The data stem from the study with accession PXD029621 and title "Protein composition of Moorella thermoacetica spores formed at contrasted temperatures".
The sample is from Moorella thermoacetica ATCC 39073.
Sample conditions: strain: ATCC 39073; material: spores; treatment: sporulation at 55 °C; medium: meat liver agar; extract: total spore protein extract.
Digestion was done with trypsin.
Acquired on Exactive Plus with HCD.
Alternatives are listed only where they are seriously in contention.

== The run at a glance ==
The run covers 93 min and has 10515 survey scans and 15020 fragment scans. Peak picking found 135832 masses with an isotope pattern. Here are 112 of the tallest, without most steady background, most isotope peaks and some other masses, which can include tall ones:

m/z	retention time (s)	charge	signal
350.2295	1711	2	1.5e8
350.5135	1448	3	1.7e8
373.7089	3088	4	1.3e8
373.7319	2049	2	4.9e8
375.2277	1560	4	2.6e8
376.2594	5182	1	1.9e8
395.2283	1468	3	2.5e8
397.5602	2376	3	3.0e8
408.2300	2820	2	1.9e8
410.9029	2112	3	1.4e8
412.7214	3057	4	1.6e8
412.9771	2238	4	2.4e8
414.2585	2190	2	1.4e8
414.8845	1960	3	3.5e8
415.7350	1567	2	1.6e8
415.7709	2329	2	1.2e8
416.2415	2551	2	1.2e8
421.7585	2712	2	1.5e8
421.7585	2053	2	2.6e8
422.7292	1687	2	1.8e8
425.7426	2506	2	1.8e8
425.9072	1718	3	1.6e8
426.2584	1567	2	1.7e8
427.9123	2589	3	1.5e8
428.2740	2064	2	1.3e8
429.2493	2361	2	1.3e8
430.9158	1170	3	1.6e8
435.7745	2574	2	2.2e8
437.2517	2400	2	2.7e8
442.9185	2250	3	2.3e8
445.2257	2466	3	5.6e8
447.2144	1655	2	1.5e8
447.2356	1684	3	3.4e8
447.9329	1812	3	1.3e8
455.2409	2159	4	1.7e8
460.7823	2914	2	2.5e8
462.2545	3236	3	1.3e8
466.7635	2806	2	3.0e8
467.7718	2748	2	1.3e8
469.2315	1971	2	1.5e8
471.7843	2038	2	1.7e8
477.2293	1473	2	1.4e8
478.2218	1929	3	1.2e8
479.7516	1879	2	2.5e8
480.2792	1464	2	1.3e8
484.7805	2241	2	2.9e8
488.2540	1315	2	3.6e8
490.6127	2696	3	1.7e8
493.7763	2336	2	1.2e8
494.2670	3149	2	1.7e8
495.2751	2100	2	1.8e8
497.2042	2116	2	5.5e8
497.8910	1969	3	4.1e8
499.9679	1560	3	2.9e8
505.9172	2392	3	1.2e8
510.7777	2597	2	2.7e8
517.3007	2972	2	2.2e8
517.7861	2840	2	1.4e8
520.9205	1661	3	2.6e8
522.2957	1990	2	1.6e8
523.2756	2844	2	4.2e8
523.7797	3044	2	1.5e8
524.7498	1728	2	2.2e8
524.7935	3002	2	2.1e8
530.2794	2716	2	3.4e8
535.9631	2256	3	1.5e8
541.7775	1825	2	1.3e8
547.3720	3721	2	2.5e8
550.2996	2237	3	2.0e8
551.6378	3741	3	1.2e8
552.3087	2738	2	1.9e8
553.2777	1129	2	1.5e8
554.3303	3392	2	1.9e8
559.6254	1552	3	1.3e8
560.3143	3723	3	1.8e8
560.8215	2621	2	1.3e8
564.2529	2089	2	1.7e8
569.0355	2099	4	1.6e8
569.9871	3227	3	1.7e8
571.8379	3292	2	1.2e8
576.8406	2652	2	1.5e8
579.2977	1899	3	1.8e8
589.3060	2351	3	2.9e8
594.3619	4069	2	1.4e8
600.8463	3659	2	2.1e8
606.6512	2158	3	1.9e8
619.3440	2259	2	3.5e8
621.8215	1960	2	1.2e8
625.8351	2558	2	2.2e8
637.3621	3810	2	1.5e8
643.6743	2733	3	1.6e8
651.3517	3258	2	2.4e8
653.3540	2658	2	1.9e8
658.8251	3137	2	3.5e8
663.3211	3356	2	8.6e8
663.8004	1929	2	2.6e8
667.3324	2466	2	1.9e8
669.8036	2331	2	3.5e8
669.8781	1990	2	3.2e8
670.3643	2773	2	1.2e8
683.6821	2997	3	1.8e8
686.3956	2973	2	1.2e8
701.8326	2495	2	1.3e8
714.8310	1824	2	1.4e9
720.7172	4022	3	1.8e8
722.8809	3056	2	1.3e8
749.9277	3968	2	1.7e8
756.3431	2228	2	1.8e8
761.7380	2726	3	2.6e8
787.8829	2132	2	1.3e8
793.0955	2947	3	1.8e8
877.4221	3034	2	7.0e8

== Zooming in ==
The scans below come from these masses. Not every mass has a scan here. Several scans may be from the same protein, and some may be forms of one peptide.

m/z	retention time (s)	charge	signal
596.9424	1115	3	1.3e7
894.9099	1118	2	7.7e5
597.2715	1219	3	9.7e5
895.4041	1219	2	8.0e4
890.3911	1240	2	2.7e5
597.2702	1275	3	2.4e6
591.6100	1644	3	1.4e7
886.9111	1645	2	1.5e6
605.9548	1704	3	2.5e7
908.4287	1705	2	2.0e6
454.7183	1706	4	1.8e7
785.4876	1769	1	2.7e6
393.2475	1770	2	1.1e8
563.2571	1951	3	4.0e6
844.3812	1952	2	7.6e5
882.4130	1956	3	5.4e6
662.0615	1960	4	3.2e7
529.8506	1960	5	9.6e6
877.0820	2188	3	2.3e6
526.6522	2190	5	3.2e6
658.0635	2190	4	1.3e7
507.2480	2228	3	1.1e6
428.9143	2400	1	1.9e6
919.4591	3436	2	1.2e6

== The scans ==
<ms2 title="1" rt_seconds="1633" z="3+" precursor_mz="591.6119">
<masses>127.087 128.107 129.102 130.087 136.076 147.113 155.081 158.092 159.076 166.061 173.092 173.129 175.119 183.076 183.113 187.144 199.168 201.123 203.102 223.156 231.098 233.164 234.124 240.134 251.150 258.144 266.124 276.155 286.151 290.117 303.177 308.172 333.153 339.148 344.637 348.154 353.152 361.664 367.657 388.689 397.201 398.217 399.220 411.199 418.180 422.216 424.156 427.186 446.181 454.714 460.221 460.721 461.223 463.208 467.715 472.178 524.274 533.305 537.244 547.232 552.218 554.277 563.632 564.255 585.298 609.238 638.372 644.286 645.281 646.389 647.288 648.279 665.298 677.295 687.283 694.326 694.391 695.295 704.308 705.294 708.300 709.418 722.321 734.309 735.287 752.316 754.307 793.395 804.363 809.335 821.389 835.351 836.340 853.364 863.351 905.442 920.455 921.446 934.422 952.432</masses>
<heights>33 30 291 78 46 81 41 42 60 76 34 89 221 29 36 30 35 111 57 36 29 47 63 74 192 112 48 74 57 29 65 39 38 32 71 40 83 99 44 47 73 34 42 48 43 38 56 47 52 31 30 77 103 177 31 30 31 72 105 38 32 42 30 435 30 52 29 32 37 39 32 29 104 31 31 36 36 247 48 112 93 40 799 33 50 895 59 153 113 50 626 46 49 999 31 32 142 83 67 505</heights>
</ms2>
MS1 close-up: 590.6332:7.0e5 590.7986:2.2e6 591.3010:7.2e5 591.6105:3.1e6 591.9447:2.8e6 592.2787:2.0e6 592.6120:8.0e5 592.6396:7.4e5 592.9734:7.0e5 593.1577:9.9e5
Annotated peaks:
mz,ion
175.119,y1
303.177,y2
463.208,y3
564.255,y4
695.295,y5
348.154,y5++
752.316,y6
853.364,y7
427.186,y7++
952.432,y8
251.150,b2
308.172,b3
422.216,b4
537.244,b5
665.298,b6
333.153,b6++
722.321,b7
361.664,b7++
821.389,b8
411.199,b8++
920.455,b9
158.092,y1-NH3
286.151,y2-NH3
446.181,y3-NH3
547.232,y4-NH3
339.148,y5-H2O++
734.309,y6-H2O
735.287,y6-NH3
367.657,y6-H2O++
835.351,y7-H2O
836.340,y7-NH3
418.180,y7-H2O++
934.422,y8-H2O
467.715,y8-H2O++
647.288,b6-H2O
648.279,b6-NH3
704.308,b7-H2O
705.294,b7-NH3
353.152,b7-NH3++
804.363,b8-NH3
223.156,a2
694.326,a7
793.395,a8
159.076,internal-TG
173.129,internal-VT-CO
183.113,internal-VT-H2O
201.123,internal-VT
240.134,internal-VTG-H2O
258.144,internal-VTG
290.117,internal-TGM
424.156,internal-HGND
Rank 1: IHGNDQGVVTGMTC(cam)QR (prob. 0.99)
Protein: Sulfide dehydrogenase (Flavoprotein) subunit SudA (Moth_1517, Q2RIB3)

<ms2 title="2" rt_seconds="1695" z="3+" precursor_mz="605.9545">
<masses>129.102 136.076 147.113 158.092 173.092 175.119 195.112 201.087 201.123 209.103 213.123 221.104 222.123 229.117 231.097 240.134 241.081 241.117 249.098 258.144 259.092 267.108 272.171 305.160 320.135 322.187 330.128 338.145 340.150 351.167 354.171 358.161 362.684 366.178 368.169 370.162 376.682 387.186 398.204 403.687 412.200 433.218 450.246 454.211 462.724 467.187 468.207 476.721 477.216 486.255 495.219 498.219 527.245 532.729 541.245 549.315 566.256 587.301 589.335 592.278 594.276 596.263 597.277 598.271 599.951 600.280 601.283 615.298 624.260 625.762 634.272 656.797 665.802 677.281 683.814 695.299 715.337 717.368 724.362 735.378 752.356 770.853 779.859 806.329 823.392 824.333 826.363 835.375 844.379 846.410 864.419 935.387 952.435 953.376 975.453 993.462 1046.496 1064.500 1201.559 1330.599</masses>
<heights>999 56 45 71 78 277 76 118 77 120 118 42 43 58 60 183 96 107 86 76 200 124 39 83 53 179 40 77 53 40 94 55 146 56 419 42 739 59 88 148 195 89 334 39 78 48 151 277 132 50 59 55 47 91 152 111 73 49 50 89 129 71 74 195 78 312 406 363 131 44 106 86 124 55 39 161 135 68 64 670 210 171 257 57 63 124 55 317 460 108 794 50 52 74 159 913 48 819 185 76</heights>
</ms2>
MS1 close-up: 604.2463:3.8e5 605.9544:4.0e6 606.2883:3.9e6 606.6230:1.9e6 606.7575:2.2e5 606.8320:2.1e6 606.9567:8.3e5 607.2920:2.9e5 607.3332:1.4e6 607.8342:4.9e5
Annotated peaks:
mz,ion
175.119,y1
322.187,y2
450.246,y3
549.315,y4
735.378,y6
864.419,y7
993.462,y8
1064.500,y9
1201.559,y10
601.283,y10++
1330.599,y11
665.802,y11++
715.337,y12++
779.859,y13++
844.379,y14++
258.144,b2
387.186,b3
486.255,b4
615.298,b5
752.356,b6
376.682,b6++
823.392,b7
412.200,b7++
952.435,b8
476.721,b8++
541.245,b9++
634.272,b11++
683.814,b12++
158.092,y1-NH3
305.160,y2-NH3
433.218,y3-NH3
717.368,y6-H2O
846.410,y7-H2O
975.453,y8-H2O
1046.496,y9-H2O
592.278,y10-H2O++
656.797,y11-H2O++
770.853,y13-H2O++
835.375,y14-H2O++
240.134,b2-H2O
241.117,b2-NH3
370.162,b3-NH3
598.271,b5-NH3
368.169,b6-NH3++
403.687,b7-NH3++
468.207,b8-NH3++
532.729,b9-NH3++
625.762,b11-NH3++
587.301,a5
724.362,a6
599.951,precursor-H2O+++
600.280,precursor-NH3+++
173.092,internal-AE-CO
201.087,internal-AE
201.123,internal-EV-CO
209.103,internal-HA
229.117,internal-EV
231.097,internal-EE-CO
241.081,internal-EE-H2O
249.098,internal-EH-H2O
259.092,internal-EE
267.108,internal-EH
320.135,internal-EHA-H2O
330.128,internal-AEE
338.145,internal-EHA
340.150,internal-EEV-H2O
358.161,internal-EEV
366.178,internal-VEH
467.187,internal-EHAE
495.219,internal-EVEH
Rank 1: KEEVEHAEEEGVQFR (prob. 0.99)
Protein: Sulfide dehydrogenase (Flavoprotein) subunit SudA (Moth_1517, Q2RIB3)

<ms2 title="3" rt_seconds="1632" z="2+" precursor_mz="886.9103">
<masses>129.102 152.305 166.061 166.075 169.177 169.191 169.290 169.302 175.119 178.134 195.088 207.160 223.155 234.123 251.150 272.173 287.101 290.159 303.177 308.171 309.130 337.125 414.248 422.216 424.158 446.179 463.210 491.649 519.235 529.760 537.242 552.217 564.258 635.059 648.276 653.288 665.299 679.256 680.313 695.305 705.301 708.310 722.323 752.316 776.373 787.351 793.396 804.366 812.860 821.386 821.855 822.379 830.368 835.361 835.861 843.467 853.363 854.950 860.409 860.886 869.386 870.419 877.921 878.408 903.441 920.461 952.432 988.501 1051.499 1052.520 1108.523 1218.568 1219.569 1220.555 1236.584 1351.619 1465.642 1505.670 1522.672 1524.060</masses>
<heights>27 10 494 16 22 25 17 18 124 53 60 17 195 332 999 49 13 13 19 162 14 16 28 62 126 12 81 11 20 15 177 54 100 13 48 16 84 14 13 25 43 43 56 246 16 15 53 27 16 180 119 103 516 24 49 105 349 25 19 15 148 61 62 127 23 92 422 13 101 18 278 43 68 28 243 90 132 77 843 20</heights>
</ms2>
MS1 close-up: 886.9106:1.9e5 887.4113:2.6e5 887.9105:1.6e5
The same neutral mass as scan 1, at another charge and at about the same time. Recurring here: that scan's y1, y2, y3, y4, y5, y6, y7 and y8.
Annotated peaks:
mz,ion
175.119,y1
303.177,y2
463.210,y3
564.258,y4
695.305,y5
752.316,y6
853.363,y7
952.432,y8
1051.499,y9
1108.523,y10
1236.584,y11
1351.619,y12
1465.642,y13
1522.672,y14
830.368,y15++
251.150,b2
308.171,b3
422.216,b4
537.242,b5
665.299,b6
722.323,b7
821.386,b8
920.461,b9
446.179,y3-NH3
835.361,y7-H2O
1218.568,y11-H2O
1219.569,y11-NH3
821.855,y15-NH3++
290.159,b3-H2O
519.235,b5-H2O
648.276,b6-NH3
705.301,b7-NH3
804.366,b8-NH3
903.441,b9-NH3
223.155,a2
793.396,a8
878.408,precursor-NH3++
195.088,internal-HG
287.101,internal-GND
309.130,internal-HGN
424.158,internal-HGND
Rank 1: IHGNDQGVVTGMTC(cam)QR (prob. 0.99)
Protein: Sulfide dehydrogenase (Flavoprotein) subunit SudA (Moth_1517, Q2RIB3)

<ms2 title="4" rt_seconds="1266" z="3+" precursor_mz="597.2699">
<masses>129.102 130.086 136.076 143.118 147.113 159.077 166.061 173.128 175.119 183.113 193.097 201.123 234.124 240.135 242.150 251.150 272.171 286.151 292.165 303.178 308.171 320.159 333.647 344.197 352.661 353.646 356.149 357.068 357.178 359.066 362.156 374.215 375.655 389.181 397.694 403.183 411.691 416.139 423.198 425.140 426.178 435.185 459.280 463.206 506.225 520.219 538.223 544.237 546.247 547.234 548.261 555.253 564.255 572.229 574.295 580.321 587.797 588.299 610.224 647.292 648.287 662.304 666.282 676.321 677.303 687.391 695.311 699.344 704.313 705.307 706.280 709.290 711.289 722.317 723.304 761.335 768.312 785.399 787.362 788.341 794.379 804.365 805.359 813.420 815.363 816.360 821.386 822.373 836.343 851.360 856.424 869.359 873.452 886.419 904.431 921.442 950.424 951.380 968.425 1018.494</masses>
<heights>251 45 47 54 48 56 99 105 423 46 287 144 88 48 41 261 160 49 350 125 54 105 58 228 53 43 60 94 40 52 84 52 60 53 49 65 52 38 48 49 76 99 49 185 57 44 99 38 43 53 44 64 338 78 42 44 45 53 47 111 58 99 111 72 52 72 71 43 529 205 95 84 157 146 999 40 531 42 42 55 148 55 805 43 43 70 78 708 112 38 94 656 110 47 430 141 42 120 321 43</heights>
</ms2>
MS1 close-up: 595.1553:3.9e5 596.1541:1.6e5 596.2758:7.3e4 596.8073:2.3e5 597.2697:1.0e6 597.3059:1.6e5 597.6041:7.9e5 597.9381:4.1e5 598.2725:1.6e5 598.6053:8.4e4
Against scan 1, the neutral mass is about 16.97 Da heavier. Shared peaks include scan 1's b2, b3, y1, y2, y3 and y4.
Annotated peaks:
mz,ion
175.119,y1
303.178,y2
463.206,y3
564.255,y4
711.289,y5
356.149,y5++
768.312,y6
869.359,y7
435.185,y7++
968.425,y8
251.150,b2
308.171,b3
423.198,b4
538.223,b5
666.282,b6
333.647,b6++
723.304,b7
362.156,b7++
822.373,b8
411.691,b8++
921.442,b9
286.151,y2-NH3
546.247,y4-H2O
547.234,y4-NH3
647.292,y5-CH4SO
704.313,y6-CH4SO
375.655,y6-H2O++
805.359,y7-CH4SO
403.183,y7-CH4SO++
426.178,y7-H2O++
904.431,y8-CH4SO
950.424,y8-H2O
520.219,b5-H2O
706.280,b7-NH3
353.646,b7-NH3++
804.365,b8-H2O
695.311,a7
794.379,a8
159.077,internal-TG
173.128,internal-VT-CO
183.113,internal-VT-H2O
201.123,internal-VT
416.139,internal-GN(deam)DQ
425.140,internal-HGN(deam)D
Rank 1: IHGN(deam)DQGVVTGM(ox)TC(cam)QR (prob. 0.98)
Protein: Sulfide dehydrogenase (Flavoprotein) subunit SudA (Moth_1517, Q2RIB3)

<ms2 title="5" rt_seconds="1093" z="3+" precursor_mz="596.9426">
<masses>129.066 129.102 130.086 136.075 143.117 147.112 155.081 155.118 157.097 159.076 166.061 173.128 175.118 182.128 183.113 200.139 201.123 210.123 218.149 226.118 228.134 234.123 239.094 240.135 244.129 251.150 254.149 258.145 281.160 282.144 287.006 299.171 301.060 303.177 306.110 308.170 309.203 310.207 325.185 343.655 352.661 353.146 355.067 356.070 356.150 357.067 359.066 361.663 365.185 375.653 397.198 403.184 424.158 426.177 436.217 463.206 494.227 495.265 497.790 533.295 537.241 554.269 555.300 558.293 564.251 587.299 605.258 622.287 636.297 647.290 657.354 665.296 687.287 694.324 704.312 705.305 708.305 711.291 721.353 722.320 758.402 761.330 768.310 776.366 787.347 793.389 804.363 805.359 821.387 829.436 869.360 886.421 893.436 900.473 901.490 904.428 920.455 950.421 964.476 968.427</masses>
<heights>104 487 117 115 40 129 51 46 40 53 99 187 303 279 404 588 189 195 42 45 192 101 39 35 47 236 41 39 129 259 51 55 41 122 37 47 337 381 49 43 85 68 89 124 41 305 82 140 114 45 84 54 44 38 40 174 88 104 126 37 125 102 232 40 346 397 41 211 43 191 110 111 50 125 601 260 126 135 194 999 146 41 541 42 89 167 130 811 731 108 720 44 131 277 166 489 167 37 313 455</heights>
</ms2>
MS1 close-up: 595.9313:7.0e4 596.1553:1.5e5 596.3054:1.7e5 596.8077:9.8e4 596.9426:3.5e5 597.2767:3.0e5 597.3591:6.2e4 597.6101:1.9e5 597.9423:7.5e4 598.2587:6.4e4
Against scan 4, this peptide measures about 0.98 Da lighter. Recurring here: scan 4's y2, y3, y4, y5, y5++, y6, y7 and y8. Shifted by that mass, divided by the ion's charge: that scan's b5 to 537.241, b6 to 665.296, b7 to 722.320, b7++ to 361.663, b8 to 821.387.
Annotated peaks:
mz,ion
175.118,y1
303.177,y2
463.206,y3
564.251,y4
711.291,y5
356.150,y5++
768.310,y6
869.360,y7
968.427,y8
251.150,b2
308.170,b3
537.241,b5
665.296,b6
722.320,b7
361.663,b7++
821.387,b8
920.455,b9
375.653,y6-H2O++
805.359,y7-CH4SO
426.177,y7-H2O++
904.428,y8-CH4SO
950.421,y8-H2O
761.330,y14-NH3++
647.290,b6-H2O
704.312,b7-H2O
352.661,b7-H2O++
353.146,b7-NH3++
804.363,b8-NH3
694.324,a7
793.389,a8
240.135,internal-VTG-H2O
258.145,internal-VTG
306.110,internal-TGM(ox)
424.158,internal-HGND
Rank 1: IHGNDQGVVTGM(ox)TC(cam)QR (prob. 0.99)
Protein: Sulfide dehydrogenase (Flavoprotein) subunit SudA (Moth_1517, Q2RIB3)

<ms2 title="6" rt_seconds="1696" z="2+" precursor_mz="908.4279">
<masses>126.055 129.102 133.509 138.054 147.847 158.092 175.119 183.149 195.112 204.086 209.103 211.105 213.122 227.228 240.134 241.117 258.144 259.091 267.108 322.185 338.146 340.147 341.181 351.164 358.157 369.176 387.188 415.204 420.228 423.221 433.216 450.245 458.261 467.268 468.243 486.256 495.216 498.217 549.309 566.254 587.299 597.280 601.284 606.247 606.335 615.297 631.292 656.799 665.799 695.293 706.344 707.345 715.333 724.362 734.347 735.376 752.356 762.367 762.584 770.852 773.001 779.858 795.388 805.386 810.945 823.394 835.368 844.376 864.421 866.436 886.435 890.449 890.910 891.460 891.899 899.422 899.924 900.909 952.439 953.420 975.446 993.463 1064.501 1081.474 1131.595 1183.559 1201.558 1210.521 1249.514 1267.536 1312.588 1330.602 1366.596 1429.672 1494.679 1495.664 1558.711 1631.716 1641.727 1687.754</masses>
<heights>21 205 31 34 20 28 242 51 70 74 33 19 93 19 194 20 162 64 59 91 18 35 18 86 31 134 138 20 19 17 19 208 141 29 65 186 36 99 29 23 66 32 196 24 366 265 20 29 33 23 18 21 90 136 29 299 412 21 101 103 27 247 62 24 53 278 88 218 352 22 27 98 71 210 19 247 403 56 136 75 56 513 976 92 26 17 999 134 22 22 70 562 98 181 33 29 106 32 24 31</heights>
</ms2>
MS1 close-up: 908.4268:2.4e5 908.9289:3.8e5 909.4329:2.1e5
Same neutral mass as scan 2, in a different charge state and at about the same time. Recurring here: scan 2's y9, y10, y10++, y11, y11++, y12++, y13++ and y14++.
Annotated peaks:
mz,ion
175.119,y1
322.185,y2
450.245,y3
549.309,y4
606.335,y5
735.376,y6
864.421,y7
993.463,y8
1064.501,y9
1201.558,y10
601.284,y10++
1330.602,y11
665.799,y11++
1429.672,y12
715.333,y12++
1558.711,y13
779.858,y13++
1687.754,y14
844.376,y14++
258.144,b2
387.188,b3
486.256,b4
615.297,b5
752.356,b6
823.394,b7
952.439,b8
1081.474,b9
1210.521,b10
1267.536,b11
1494.679,b13
1641.727,b14
158.092,y1-NH3
433.216,y3-NH3
975.446,y8-H2O
1312.588,y11-H2O
656.799,y11-H2O++
770.852,y13-H2O++
835.368,y14-H2O++
240.134,b2-H2O
241.117,b2-NH3
369.176,b3-H2O
468.243,b4-H2O
734.347,b6-H2O
805.386,b7-H2O
458.261,a4
587.299,a5
724.362,a6
899.422,precursor-H2O++
209.103,internal-HA
259.091,internal-EE
267.108,internal-EH
338.146,internal-EHA
340.147,internal-EEV-H2O
358.157,internal-EEV
495.216,internal-EVEH
899.924,precursor-H2O++ isotope
Rank 1: KEEVEHAEEEGVQFR (prob. 0.99)
Protein: Sulfide dehydrogenase (Flavoprotein) subunit SudA (Moth_1517, Q2RIB3)

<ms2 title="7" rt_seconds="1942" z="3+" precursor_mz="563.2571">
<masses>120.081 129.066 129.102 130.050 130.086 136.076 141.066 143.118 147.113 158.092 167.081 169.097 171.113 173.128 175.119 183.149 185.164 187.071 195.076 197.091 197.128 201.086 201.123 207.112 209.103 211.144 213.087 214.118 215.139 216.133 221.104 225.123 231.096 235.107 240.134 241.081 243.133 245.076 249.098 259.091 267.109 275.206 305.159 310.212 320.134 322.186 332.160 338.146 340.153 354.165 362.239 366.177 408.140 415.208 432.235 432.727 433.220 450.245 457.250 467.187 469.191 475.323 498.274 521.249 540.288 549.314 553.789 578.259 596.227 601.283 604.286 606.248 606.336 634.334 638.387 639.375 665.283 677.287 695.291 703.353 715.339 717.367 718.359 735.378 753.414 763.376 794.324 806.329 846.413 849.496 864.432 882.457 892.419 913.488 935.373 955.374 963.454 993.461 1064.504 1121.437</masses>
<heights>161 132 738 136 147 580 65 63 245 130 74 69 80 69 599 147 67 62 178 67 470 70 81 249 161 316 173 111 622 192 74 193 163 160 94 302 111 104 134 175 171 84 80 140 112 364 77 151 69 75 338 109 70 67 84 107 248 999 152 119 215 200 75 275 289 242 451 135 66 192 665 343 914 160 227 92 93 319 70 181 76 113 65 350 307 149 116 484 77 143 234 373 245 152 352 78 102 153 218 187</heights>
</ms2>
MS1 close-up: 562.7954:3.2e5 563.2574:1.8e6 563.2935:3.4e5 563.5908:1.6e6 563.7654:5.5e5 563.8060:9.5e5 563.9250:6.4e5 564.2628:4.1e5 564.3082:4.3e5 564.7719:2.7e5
Compared with scan 6, the neutral mass is about 128.09 Da lighter. Recurring here: that scan's y3, y4, y5, y6, y8, y9, y10++ and y12++. Moved by the same mass: scan 6's b3 to 259.091 (b2 here).
Annotated peaks:
mz,ion
175.119,y1
322.186,y2
450.245,y3
549.314,y4
606.336,y5
735.378,y6
993.461,y8
1064.504,y9
601.283,y10++
715.339,y12++
259.091,b2
158.092,y1-NH3
305.159,y2-NH3
432.235,y3-H2O
433.220,y3-NH3
717.367,y6-H2O
846.413,y7-H2O
241.081,b2-H2O
340.153,b3-H2O
469.191,b4-H2O
606.248,b5-H2O
677.287,b6-H2O
806.329,b7-H2O
935.373,b8-H2O
1121.437,b10-H2O
231.096,a2
320.134,internal-EHA-H2O
338.146,internal-EHA
366.177,internal-VEH
467.187,internal-EHAE
120.081,Imm-F
Rank 1: EEVEHAEEEGVQFR (prob. 0.99)
Protein: Sulfide dehydrogenase (Flavoprotein) subunit SudA (Moth_1517, Q2RIB3)
Probably co-isolated: YAEEIGMGTR, 2+, precursor 563.76. Ions: b2 235.107, y5 521.249, y6 634.334, y7 763.376, y8 892.419, y9 963.454

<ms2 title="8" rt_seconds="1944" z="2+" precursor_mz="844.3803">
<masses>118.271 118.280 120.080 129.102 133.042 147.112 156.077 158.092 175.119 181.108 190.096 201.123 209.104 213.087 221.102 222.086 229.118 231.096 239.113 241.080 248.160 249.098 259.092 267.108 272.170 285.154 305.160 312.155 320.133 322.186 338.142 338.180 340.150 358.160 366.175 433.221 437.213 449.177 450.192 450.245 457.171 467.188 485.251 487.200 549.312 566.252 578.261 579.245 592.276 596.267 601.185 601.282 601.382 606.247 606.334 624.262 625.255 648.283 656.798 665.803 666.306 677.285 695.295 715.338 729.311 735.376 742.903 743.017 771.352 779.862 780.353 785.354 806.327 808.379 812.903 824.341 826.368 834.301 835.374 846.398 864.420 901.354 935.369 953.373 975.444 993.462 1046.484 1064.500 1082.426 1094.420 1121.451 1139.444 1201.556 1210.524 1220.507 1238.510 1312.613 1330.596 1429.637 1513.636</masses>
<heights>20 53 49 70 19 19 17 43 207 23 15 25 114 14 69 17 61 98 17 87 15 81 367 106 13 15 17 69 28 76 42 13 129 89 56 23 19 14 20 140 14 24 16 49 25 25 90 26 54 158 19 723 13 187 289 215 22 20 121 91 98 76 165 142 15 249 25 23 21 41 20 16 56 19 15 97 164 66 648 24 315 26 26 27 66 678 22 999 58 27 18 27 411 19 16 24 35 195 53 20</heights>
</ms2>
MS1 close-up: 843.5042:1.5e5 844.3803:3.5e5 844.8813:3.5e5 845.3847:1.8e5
Same neutral mass as scan 7, at another charge and at about the same time. The peaks in common include scan 7's y3, y4, y5, y6, y8, y9, y10++ and y12++.
Annotated peaks:
mz,ion
175.119,y1
322.186,y2
450.245,y3
549.312,y4
606.334,y5
735.376,y6
864.420,y7
993.462,y8
1064.500,y9
1201.556,y10
601.282,y10++
1330.596,y11
665.803,y11++
715.338,y12++
779.862,y13++
259.092,b2
358.160,b3
487.200,b4
624.262,b5
695.295,b6
824.341,b7
1082.426,b9
1139.444,b10
1238.510,b11
1513.636,b13
158.092,y1-NH3
305.160,y2-NH3
433.221,y3-NH3
975.444,y8-H2O
1046.484,y9-H2O
592.276,y10-H2O++
656.798,y11-H2O++
771.352,y13-NH3++
241.080,b2-H2O
340.150,b3-H2O
606.247,b5-H2O
677.285,b6-H2O
806.327,b7-H2O
935.369,b8-H2O
1220.507,b11-H2O
231.096,a2
596.267,a5
1210.524,a11
835.374,precursor-H2O++
181.108,internal-HA-CO
201.123,internal-EV-CO
209.104,internal-HA
229.118,internal-EV
239.113,internal-EH-CO
249.098,internal-EH-H2O
267.108,internal-EH
285.154,internal-GVQ
366.175,internal-VEH
437.213,internal-VEHA
467.188,internal-EHAE
120.080,Imm-F
666.306,y11++ isotope
Rank 1: EEVEHAEEEGVQFR (prob. 0.99)
Protein: Sulfide dehydrogenase (Flavoprotein) subunit SudA (Moth_1517, Q2RIB3)

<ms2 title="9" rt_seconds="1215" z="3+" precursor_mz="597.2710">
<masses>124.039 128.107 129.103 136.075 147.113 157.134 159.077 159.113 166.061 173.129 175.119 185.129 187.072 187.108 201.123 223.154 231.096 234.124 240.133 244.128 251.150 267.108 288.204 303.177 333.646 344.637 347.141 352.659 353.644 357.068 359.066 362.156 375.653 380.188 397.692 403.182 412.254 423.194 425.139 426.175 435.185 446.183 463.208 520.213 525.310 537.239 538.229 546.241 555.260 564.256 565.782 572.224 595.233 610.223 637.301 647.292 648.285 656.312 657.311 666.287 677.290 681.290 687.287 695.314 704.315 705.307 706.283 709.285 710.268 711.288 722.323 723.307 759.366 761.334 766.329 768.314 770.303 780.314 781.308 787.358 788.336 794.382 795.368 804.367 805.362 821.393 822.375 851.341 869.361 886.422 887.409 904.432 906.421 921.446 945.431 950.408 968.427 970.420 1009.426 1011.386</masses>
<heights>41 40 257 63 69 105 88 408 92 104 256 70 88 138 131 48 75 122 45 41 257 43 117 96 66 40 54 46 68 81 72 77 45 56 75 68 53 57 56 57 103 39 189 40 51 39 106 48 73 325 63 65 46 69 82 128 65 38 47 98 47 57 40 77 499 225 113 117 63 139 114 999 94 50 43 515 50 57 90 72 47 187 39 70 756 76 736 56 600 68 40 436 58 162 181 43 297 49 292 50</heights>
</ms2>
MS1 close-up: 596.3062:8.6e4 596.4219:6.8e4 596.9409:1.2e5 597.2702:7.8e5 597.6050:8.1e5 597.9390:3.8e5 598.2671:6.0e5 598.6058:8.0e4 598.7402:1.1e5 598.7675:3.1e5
Same precursor as scan 4. Shared peaks include scan 4's y2, y3, y4, y5, y6, y7, y7++ and y8.
Annotated peaks:
mz,ion
175.119,y1
303.177,y2
463.208,y3
564.256,y4
711.288,y5
768.314,y6
869.361,y7
435.185,y7++
968.427,y8
251.150,b2
423.194,b4
538.229,b5
666.287,b6
333.646,b6++
723.307,b7
362.156,b7++
822.375,b8
921.446,b9
446.183,y3-NH3
546.241,y4-H2O
647.292,y5-CH4SO
347.141,y5-H2O++
704.315,y6-CH4SO
375.653,y6-H2O++
805.362,y7-CH4SO
851.341,y7-H2O
426.175,y7-H2O++
904.432,y8-CH4SO
950.408,y8-H2O
761.334,y14-H2O++
520.213,b5-H2O
706.283,b7-NH3
353.644,b7-NH3++
804.367,b8-H2O
403.182,b8-NH3++
223.154,a2
695.314,a7
794.382,a8
159.077,internal-TG
173.129,internal-VT-CO
201.123,internal-VT
425.139,internal-HGN(deam)D
Rank 1: IHGN(deam)DQGVVTGM(ox)TC(cam)QR (prob. 0.95)
Protein: Sulfide dehydrogenase (Flavoprotein) subunit SudA (Moth_1517, Q2RIB3)

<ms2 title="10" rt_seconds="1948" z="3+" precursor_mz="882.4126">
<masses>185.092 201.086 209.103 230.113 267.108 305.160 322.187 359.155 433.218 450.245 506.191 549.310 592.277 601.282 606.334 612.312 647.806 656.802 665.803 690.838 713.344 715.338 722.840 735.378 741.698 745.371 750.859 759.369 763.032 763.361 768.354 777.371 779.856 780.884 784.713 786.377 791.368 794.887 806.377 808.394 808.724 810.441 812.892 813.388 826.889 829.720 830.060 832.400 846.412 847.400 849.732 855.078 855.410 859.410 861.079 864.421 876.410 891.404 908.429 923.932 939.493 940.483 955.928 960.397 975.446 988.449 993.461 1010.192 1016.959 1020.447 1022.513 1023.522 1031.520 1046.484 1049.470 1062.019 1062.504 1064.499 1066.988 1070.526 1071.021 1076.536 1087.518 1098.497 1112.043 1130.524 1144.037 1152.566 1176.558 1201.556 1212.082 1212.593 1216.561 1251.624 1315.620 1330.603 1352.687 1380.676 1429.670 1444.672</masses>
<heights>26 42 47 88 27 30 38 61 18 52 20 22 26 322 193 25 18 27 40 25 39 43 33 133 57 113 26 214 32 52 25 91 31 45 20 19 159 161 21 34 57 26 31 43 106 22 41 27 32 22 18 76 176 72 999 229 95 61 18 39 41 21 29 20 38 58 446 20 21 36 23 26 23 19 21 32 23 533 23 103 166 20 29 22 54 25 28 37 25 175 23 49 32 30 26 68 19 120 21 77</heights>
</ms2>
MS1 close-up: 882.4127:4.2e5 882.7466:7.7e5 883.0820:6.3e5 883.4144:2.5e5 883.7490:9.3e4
Relative to scan 2, the neutral mass is about 829.37 Da heavier. Shared peaks include scan 2's y8, y9, y10, y10++, y11, y11++, y12++ and y13++. Moved by the same mass, divided by the ion's charge: scan 2's b2 to 1087.518 (b10 here), b3 to 1216.561 (b11 here), b4 to 1315.620 (b12 here), b5 to 1444.672 (b13 here), b6++ to 791.368 (b14++ here).
Annotated peaks:
mz,ion
322.187,y2
450.245,y3
549.310,y4
606.334,y5
735.378,y6
864.421,y7
993.461,y8
1064.499,y9
1201.556,y10
601.282,y10++
1330.603,y11
665.803,y11++
1429.670,y12
715.338,y12++
779.856,y13++
908.429,y15++
1070.526,y18++
1144.037,y19++
829.720,y21+++
230.113,b3
359.155,b4
506.191,b5
1087.518,b10
1216.561,b11
1315.620,b12
1444.672,b13
722.840,b13++
791.368,b14++
826.889,b15++
891.404,b16++
955.928,b17++
1020.447,b18++
1098.497,b20++
305.160,y2-NH3
433.218,y3-NH3
846.412,y7-H2O
847.400,y7-NH3
975.446,y8-H2O
1046.484,y9-H2O
592.277,y10-H2O++
656.802,y11-H2O++
1062.019,y18-NH3++
1112.043,y19-CH4SO++
1023.522,b10-CH4SO
1152.566,b11-CH4SO
1251.624,b12-CH4SO
1380.676,b13-CH4SO
861.079,precursor-CH4SO+++
876.410,precursor-H2O+++
201.086,internal-AE
209.103,internal-HA
267.108,internal-EH
830.060,y21+++ isotope
1071.021,y18++ isotope
Rank 1: SAAEM(ox)PARKEEVEHAEEEGVQFR (prob. 0.99)
Protein: Sulfide dehydrogenase (Flavoprotein) subunit SudA (Moth_1517, Q2RIB3)

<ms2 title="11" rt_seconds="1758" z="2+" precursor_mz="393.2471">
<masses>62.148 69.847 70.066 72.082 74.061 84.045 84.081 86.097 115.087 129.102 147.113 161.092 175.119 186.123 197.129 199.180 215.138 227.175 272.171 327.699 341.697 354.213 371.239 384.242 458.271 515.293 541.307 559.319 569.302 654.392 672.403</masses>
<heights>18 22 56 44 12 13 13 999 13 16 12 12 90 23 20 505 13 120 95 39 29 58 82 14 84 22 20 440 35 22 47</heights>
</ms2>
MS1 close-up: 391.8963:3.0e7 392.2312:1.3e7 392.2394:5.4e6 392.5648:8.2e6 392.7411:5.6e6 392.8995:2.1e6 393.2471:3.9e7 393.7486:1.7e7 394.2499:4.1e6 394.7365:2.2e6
Annotated peaks:
mz,ion
175.119,y1
371.239,y3
458.271,y4
559.319,y5
672.403,y6
227.175,b2
354.213,y3-NH3
541.307,y5-H2O
654.392,y6-H2O
327.699,y6-H2O++
199.180,a2
384.242,precursor-H2O++
197.129,internal-PV
215.138,internal-LT
70.066,Imm-P
72.082,Imm-V
74.061,Imm-T
86.097,Imm-L/I
Rank 1: LLTSPVR (prob. 0.99)
Protein: Sulfide dehydrogenase (Flavoprotein) subunit SudA (Moth_1517, Q2RIB3)

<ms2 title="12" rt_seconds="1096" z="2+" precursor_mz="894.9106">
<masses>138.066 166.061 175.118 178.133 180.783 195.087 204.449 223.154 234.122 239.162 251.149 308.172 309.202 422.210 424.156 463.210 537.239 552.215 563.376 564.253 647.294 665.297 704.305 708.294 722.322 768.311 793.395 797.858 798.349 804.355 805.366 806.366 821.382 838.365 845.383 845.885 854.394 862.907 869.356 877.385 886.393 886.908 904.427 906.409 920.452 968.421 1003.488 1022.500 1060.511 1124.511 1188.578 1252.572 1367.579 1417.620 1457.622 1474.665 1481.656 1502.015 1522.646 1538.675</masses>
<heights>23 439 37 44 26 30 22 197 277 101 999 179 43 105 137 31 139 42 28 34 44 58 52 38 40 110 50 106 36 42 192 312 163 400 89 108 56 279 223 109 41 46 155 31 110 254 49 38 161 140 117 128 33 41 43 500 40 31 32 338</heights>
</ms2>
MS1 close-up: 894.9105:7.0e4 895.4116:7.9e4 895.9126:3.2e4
Same neutral mass as scan 5, in a different charge state and at about the same time. The peaks in common include that scan's b8, b9, y1, y3, y4, y6, y7 and y8.
Annotated peaks:
mz,ion
175.118,y1
463.210,y3
564.253,y4
768.311,y6
869.356,y7
968.421,y8
1124.511,y10
1252.572,y11
1367.579,y12
1481.656,y13
1538.675,y14
838.365,y15++
251.149,b2
308.172,b3
422.210,b4
537.239,b5
665.297,b6
722.322,b7
821.382,b8
920.452,b9
904.427,y8-CH4SO
1188.578,y11-CH4SO
1474.665,y14-CH4SO
806.366,y15-CH4SO++
647.294,b6-H2O
704.305,b7-H2O
804.355,b8-NH3
1003.488,b10-H2O
1060.511,b11-H2O
223.154,a2
793.395,a8
862.907,precursor-CH4SO++
886.393,precursor-NH3++
195.087,internal-HG
424.156,internal-HGND
Rank 1: IHGNDQGVVTGM(ox)TC(cam)QR (prob. 0.99)
Protein: Sulfide dehydrogenase (Flavoprotein) subunit SudA (Moth_1517, Q2RIB3)

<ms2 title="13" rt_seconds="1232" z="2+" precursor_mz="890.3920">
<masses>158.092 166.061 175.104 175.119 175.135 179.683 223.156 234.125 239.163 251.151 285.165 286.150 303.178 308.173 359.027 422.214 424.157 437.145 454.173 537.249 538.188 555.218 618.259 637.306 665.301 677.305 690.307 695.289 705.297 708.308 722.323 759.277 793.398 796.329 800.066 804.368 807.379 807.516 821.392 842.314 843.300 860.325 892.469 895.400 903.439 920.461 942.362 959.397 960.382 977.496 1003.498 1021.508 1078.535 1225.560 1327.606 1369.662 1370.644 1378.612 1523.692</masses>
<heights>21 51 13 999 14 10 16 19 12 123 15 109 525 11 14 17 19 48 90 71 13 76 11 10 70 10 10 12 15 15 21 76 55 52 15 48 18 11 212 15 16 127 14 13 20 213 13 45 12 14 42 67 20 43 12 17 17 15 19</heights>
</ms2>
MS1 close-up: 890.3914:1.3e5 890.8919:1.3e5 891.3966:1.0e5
Compared with scan 5, the neutral mass is about 9.04 Da lighter. The peaks in common include scan 5's b2, b3, b6, b7, b8, b9, y1 and y2. Moved by the same mass: that scan's y3 to 454.173, y4 to 555.218, y6 to 759.277, y7 to 860.325, y8 to 959.397.
Annotated peaks:
mz,ion
175.119,y1
303.178,y2
454.173,y3
555.218,y4
759.277,y6
860.325,y7
959.397,y8
251.151,b2
308.173,b3
422.214,b4
665.301,b6
722.323,b7
821.392,b8
920.461,b9
1021.508,b10
1078.535,b11
1225.560,b12
158.092,y1-NH3
285.165,y2-H2O
286.150,y2-NH3
437.145,y3-NH3
538.188,y4-NH3
796.329,y7-CH4SO
842.314,y7-H2O
843.300,y7-NH3
895.400,y8-CH4SO
942.362,y8-NH3
705.297,b7-NH3
804.368,b8-NH3
903.439,b9-NH3
1003.498,b10-H2O
223.156,a2
637.306,a6
793.398,a8
892.469,a9
424.157,internal-HGND
Rank 1: IHGNDQGVVTGM(ox)TC(triox)QR (prob. 0.90)
Protein: Sulfide dehydrogenase (Flavoprotein) subunit SudA (Moth_1517, Q2RIB3)

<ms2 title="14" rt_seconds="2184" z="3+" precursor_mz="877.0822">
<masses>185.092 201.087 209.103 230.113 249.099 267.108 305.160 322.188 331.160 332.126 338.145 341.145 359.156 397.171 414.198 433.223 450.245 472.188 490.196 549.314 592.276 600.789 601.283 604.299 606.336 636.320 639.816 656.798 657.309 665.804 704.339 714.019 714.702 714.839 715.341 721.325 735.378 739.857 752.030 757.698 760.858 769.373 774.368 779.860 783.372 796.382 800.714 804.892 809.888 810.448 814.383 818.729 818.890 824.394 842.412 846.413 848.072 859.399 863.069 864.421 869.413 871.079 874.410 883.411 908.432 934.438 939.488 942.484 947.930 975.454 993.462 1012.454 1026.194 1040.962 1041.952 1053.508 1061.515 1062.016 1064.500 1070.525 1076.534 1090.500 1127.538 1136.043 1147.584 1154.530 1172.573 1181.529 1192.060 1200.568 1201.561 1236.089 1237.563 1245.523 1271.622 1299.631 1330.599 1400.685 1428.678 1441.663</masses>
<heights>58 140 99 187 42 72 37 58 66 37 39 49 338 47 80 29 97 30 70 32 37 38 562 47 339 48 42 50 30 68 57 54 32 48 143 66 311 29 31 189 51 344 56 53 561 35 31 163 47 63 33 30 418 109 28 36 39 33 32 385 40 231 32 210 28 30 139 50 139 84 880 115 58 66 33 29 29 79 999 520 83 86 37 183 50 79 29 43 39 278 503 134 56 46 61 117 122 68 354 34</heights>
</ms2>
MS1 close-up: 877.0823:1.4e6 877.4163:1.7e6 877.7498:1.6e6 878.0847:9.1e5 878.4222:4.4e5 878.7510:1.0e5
Relative to scan 10, the neutral mass is about 15.99 Da lighter. The peaks in common include scan 10's y10, y10++, y11, y11++, y12++, y13++, y15++ and y18++. Shifted by that mass, divided by the ion's charge: scan 10's b5 to 490.196, b11 to 1200.568, b12 to 1299.631, b13 to 1428.678, b13++ to 714.839.
Annotated peaks:
mz,ion
322.188,y2
450.245,y3
549.314,y4
606.336,y5
735.378,y6
864.421,y7
993.462,y8
1064.500,y9
1201.561,y10
601.283,y10++
1330.599,y11
665.804,y11++
715.341,y12++
779.860,y13++
908.432,y15++
1070.525,y18++
1136.043,y19++
800.714,y20+++
1236.089,y21++
824.394,y21+++
848.072,y22+++
230.113,b3
359.156,b4
490.196,b5
814.383,b8
942.484,b9
1200.568,b11
600.789,b11++
1299.631,b12
1428.678,b13
714.839,b13++
783.372,b14++
818.890,b15++
883.411,b16++
947.930,b17++
1012.454,b18++
1040.962,b19++
1090.500,b20++
1154.530,b21++
305.160,y2-NH3
433.223,y3-NH3
846.413,y7-H2O
975.454,y8-H2O
656.798,y11-H2O++
1061.515,y18-H2O++
1062.016,y18-NH3++
1127.538,y19-NH3++
1192.060,y20-NH3++
341.145,b4-H2O
472.188,b5-H2O
796.382,b8-H2O
1053.508,b10-H2O
592.276,b11-NH3++
774.368,b14-H2O++
809.888,b15-H2O++
874.410,b16-H2O++
331.160,a4
1172.573,a11
1400.685,a13
871.079,precursor-H2O+++
201.087,internal-AE
209.103,internal-HA
249.099,internal-EH-H2O
267.108,internal-EH
332.126,internal-AEM
338.145,internal-EHA
414.198,internal-EGVQ
Rank 1: SAAEMPARKEEVEHAEEEGVQFR (prob. 0.99)
Protein: Sulfide dehydrogenase (Flavoprotein) subunit SudA (Moth_1517, Q2RIB3)

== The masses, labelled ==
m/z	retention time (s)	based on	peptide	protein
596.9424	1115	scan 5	IHGNDQGVVTGM(ox)TC(cam)QR	Sulfide dehydrogenase (Flavoprotein) subunit SudA (Q2RIB3)
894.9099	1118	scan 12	IHGNDQGVVTGM(ox)TC(cam)QR	Sulfide dehydrogenase (Flavoprotein) subunit SudA (Q2RIB3)
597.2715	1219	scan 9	IHGN(deam)DQGVVTGM(ox)TC(cam)QR	Sulfide dehydrogenase (Flavoprotein) subunit SudA (Q2RIB3)
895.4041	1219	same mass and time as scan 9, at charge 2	IHGN(deam)DQGVVTGM(ox)TC(cam)QR	Sulfide dehydrogenase (Flavoprotein) subunit SudA (Q2RIB3)
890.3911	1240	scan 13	IHGNDQGVVTGM(ox)TC(triox)QR	Sulfide dehydrogenase (Flavoprotein) subunit SudA (Q2RIB3)
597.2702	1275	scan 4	IHGN(deam)DQGVVTGM(ox)TC(cam)QR	Sulfide dehydrogenase (Flavoprotein) subunit SudA (Q2RIB3)
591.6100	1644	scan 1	IHGNDQGVVTGMTC(cam)QR	Sulfide dehydrogenase (Flavoprotein) subunit SudA (Q2RIB3)
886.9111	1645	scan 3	IHGNDQGVVTGMTC(cam)QR	Sulfide dehydrogenase (Flavoprotein) subunit SudA (Q2RIB3)
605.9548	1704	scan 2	KEEVEHAEEEGVQFR	Sulfide dehydrogenase (Flavoprotein) subunit SudA (Q2RIB3)
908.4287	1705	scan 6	KEEVEHAEEEGVQFR	Sulfide dehydrogenase (Flavoprotein) subunit SudA (Q2RIB3)
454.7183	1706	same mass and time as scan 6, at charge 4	KEEVEHAEEEGVQFR	Sulfide dehydrogenase (Flavoprotein) subunit SudA (Q2RIB3)
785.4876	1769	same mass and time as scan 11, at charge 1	LLTSPVR	Sulfide dehydrogenase (Flavoprotein) subunit SudA (Q2RIB3)
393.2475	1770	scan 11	LLTSPVR	Sulfide dehydrogenase (Flavoprotein) subunit SudA (Q2RIB3)
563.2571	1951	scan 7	EEVEHAEEEGVQFR	Sulfide dehydrogenase (Flavoprotein) subunit SudA (Q2RIB3)
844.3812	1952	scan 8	EEVEHAEEEGVQFR	Sulfide dehydrogenase (Flavoprotein) subunit SudA (Q2RIB3)
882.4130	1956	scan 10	SAAEM(ox)PARKEEVEHAEEEGVQFR	Sulfide dehydrogenase (Flavoprotein) subunit SudA (Q2RIB3)
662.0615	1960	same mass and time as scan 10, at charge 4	SAAEM(ox)PARKEEVEHAEEEGVQFR	Sulfide dehydrogenase (Flavoprotein) subunit SudA (Q2RIB3)
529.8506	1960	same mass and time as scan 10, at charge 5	SAAEM(ox)PARKEEVEHAEEEGVQFR	Sulfide dehydrogenase (Flavoprotein) subunit SudA (Q2RIB3)
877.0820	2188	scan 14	SAAEMPARKEEVEHAEEEGVQFR	Sulfide dehydrogenase (Flavoprotein) subunit SudA (Q2RIB3)
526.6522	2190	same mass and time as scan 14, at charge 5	SAAEMPARKEEVEHAEEEGVQFR	Sulfide dehydrogenase (Flavoprotein) subunit SudA (Q2RIB3)
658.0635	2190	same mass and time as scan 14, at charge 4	SAAEMPARKEEVEHAEEEGVQFR	Sulfide dehydrogenase (Flavoprotein) subunit SudA (Q2RIB3)
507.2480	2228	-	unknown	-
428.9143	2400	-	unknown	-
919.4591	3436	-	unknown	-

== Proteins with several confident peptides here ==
- Scans 1, 2, 3, 4, 5, 6, 7, 8, 9, 10, 11, 12, 13 and 14: 5 peptides of Sulfide dehydrogenase (Flavoprotein) subunit SudA (Moth_1517, Q2RIB3). These scans cover residues 314-359 of its 463 residues.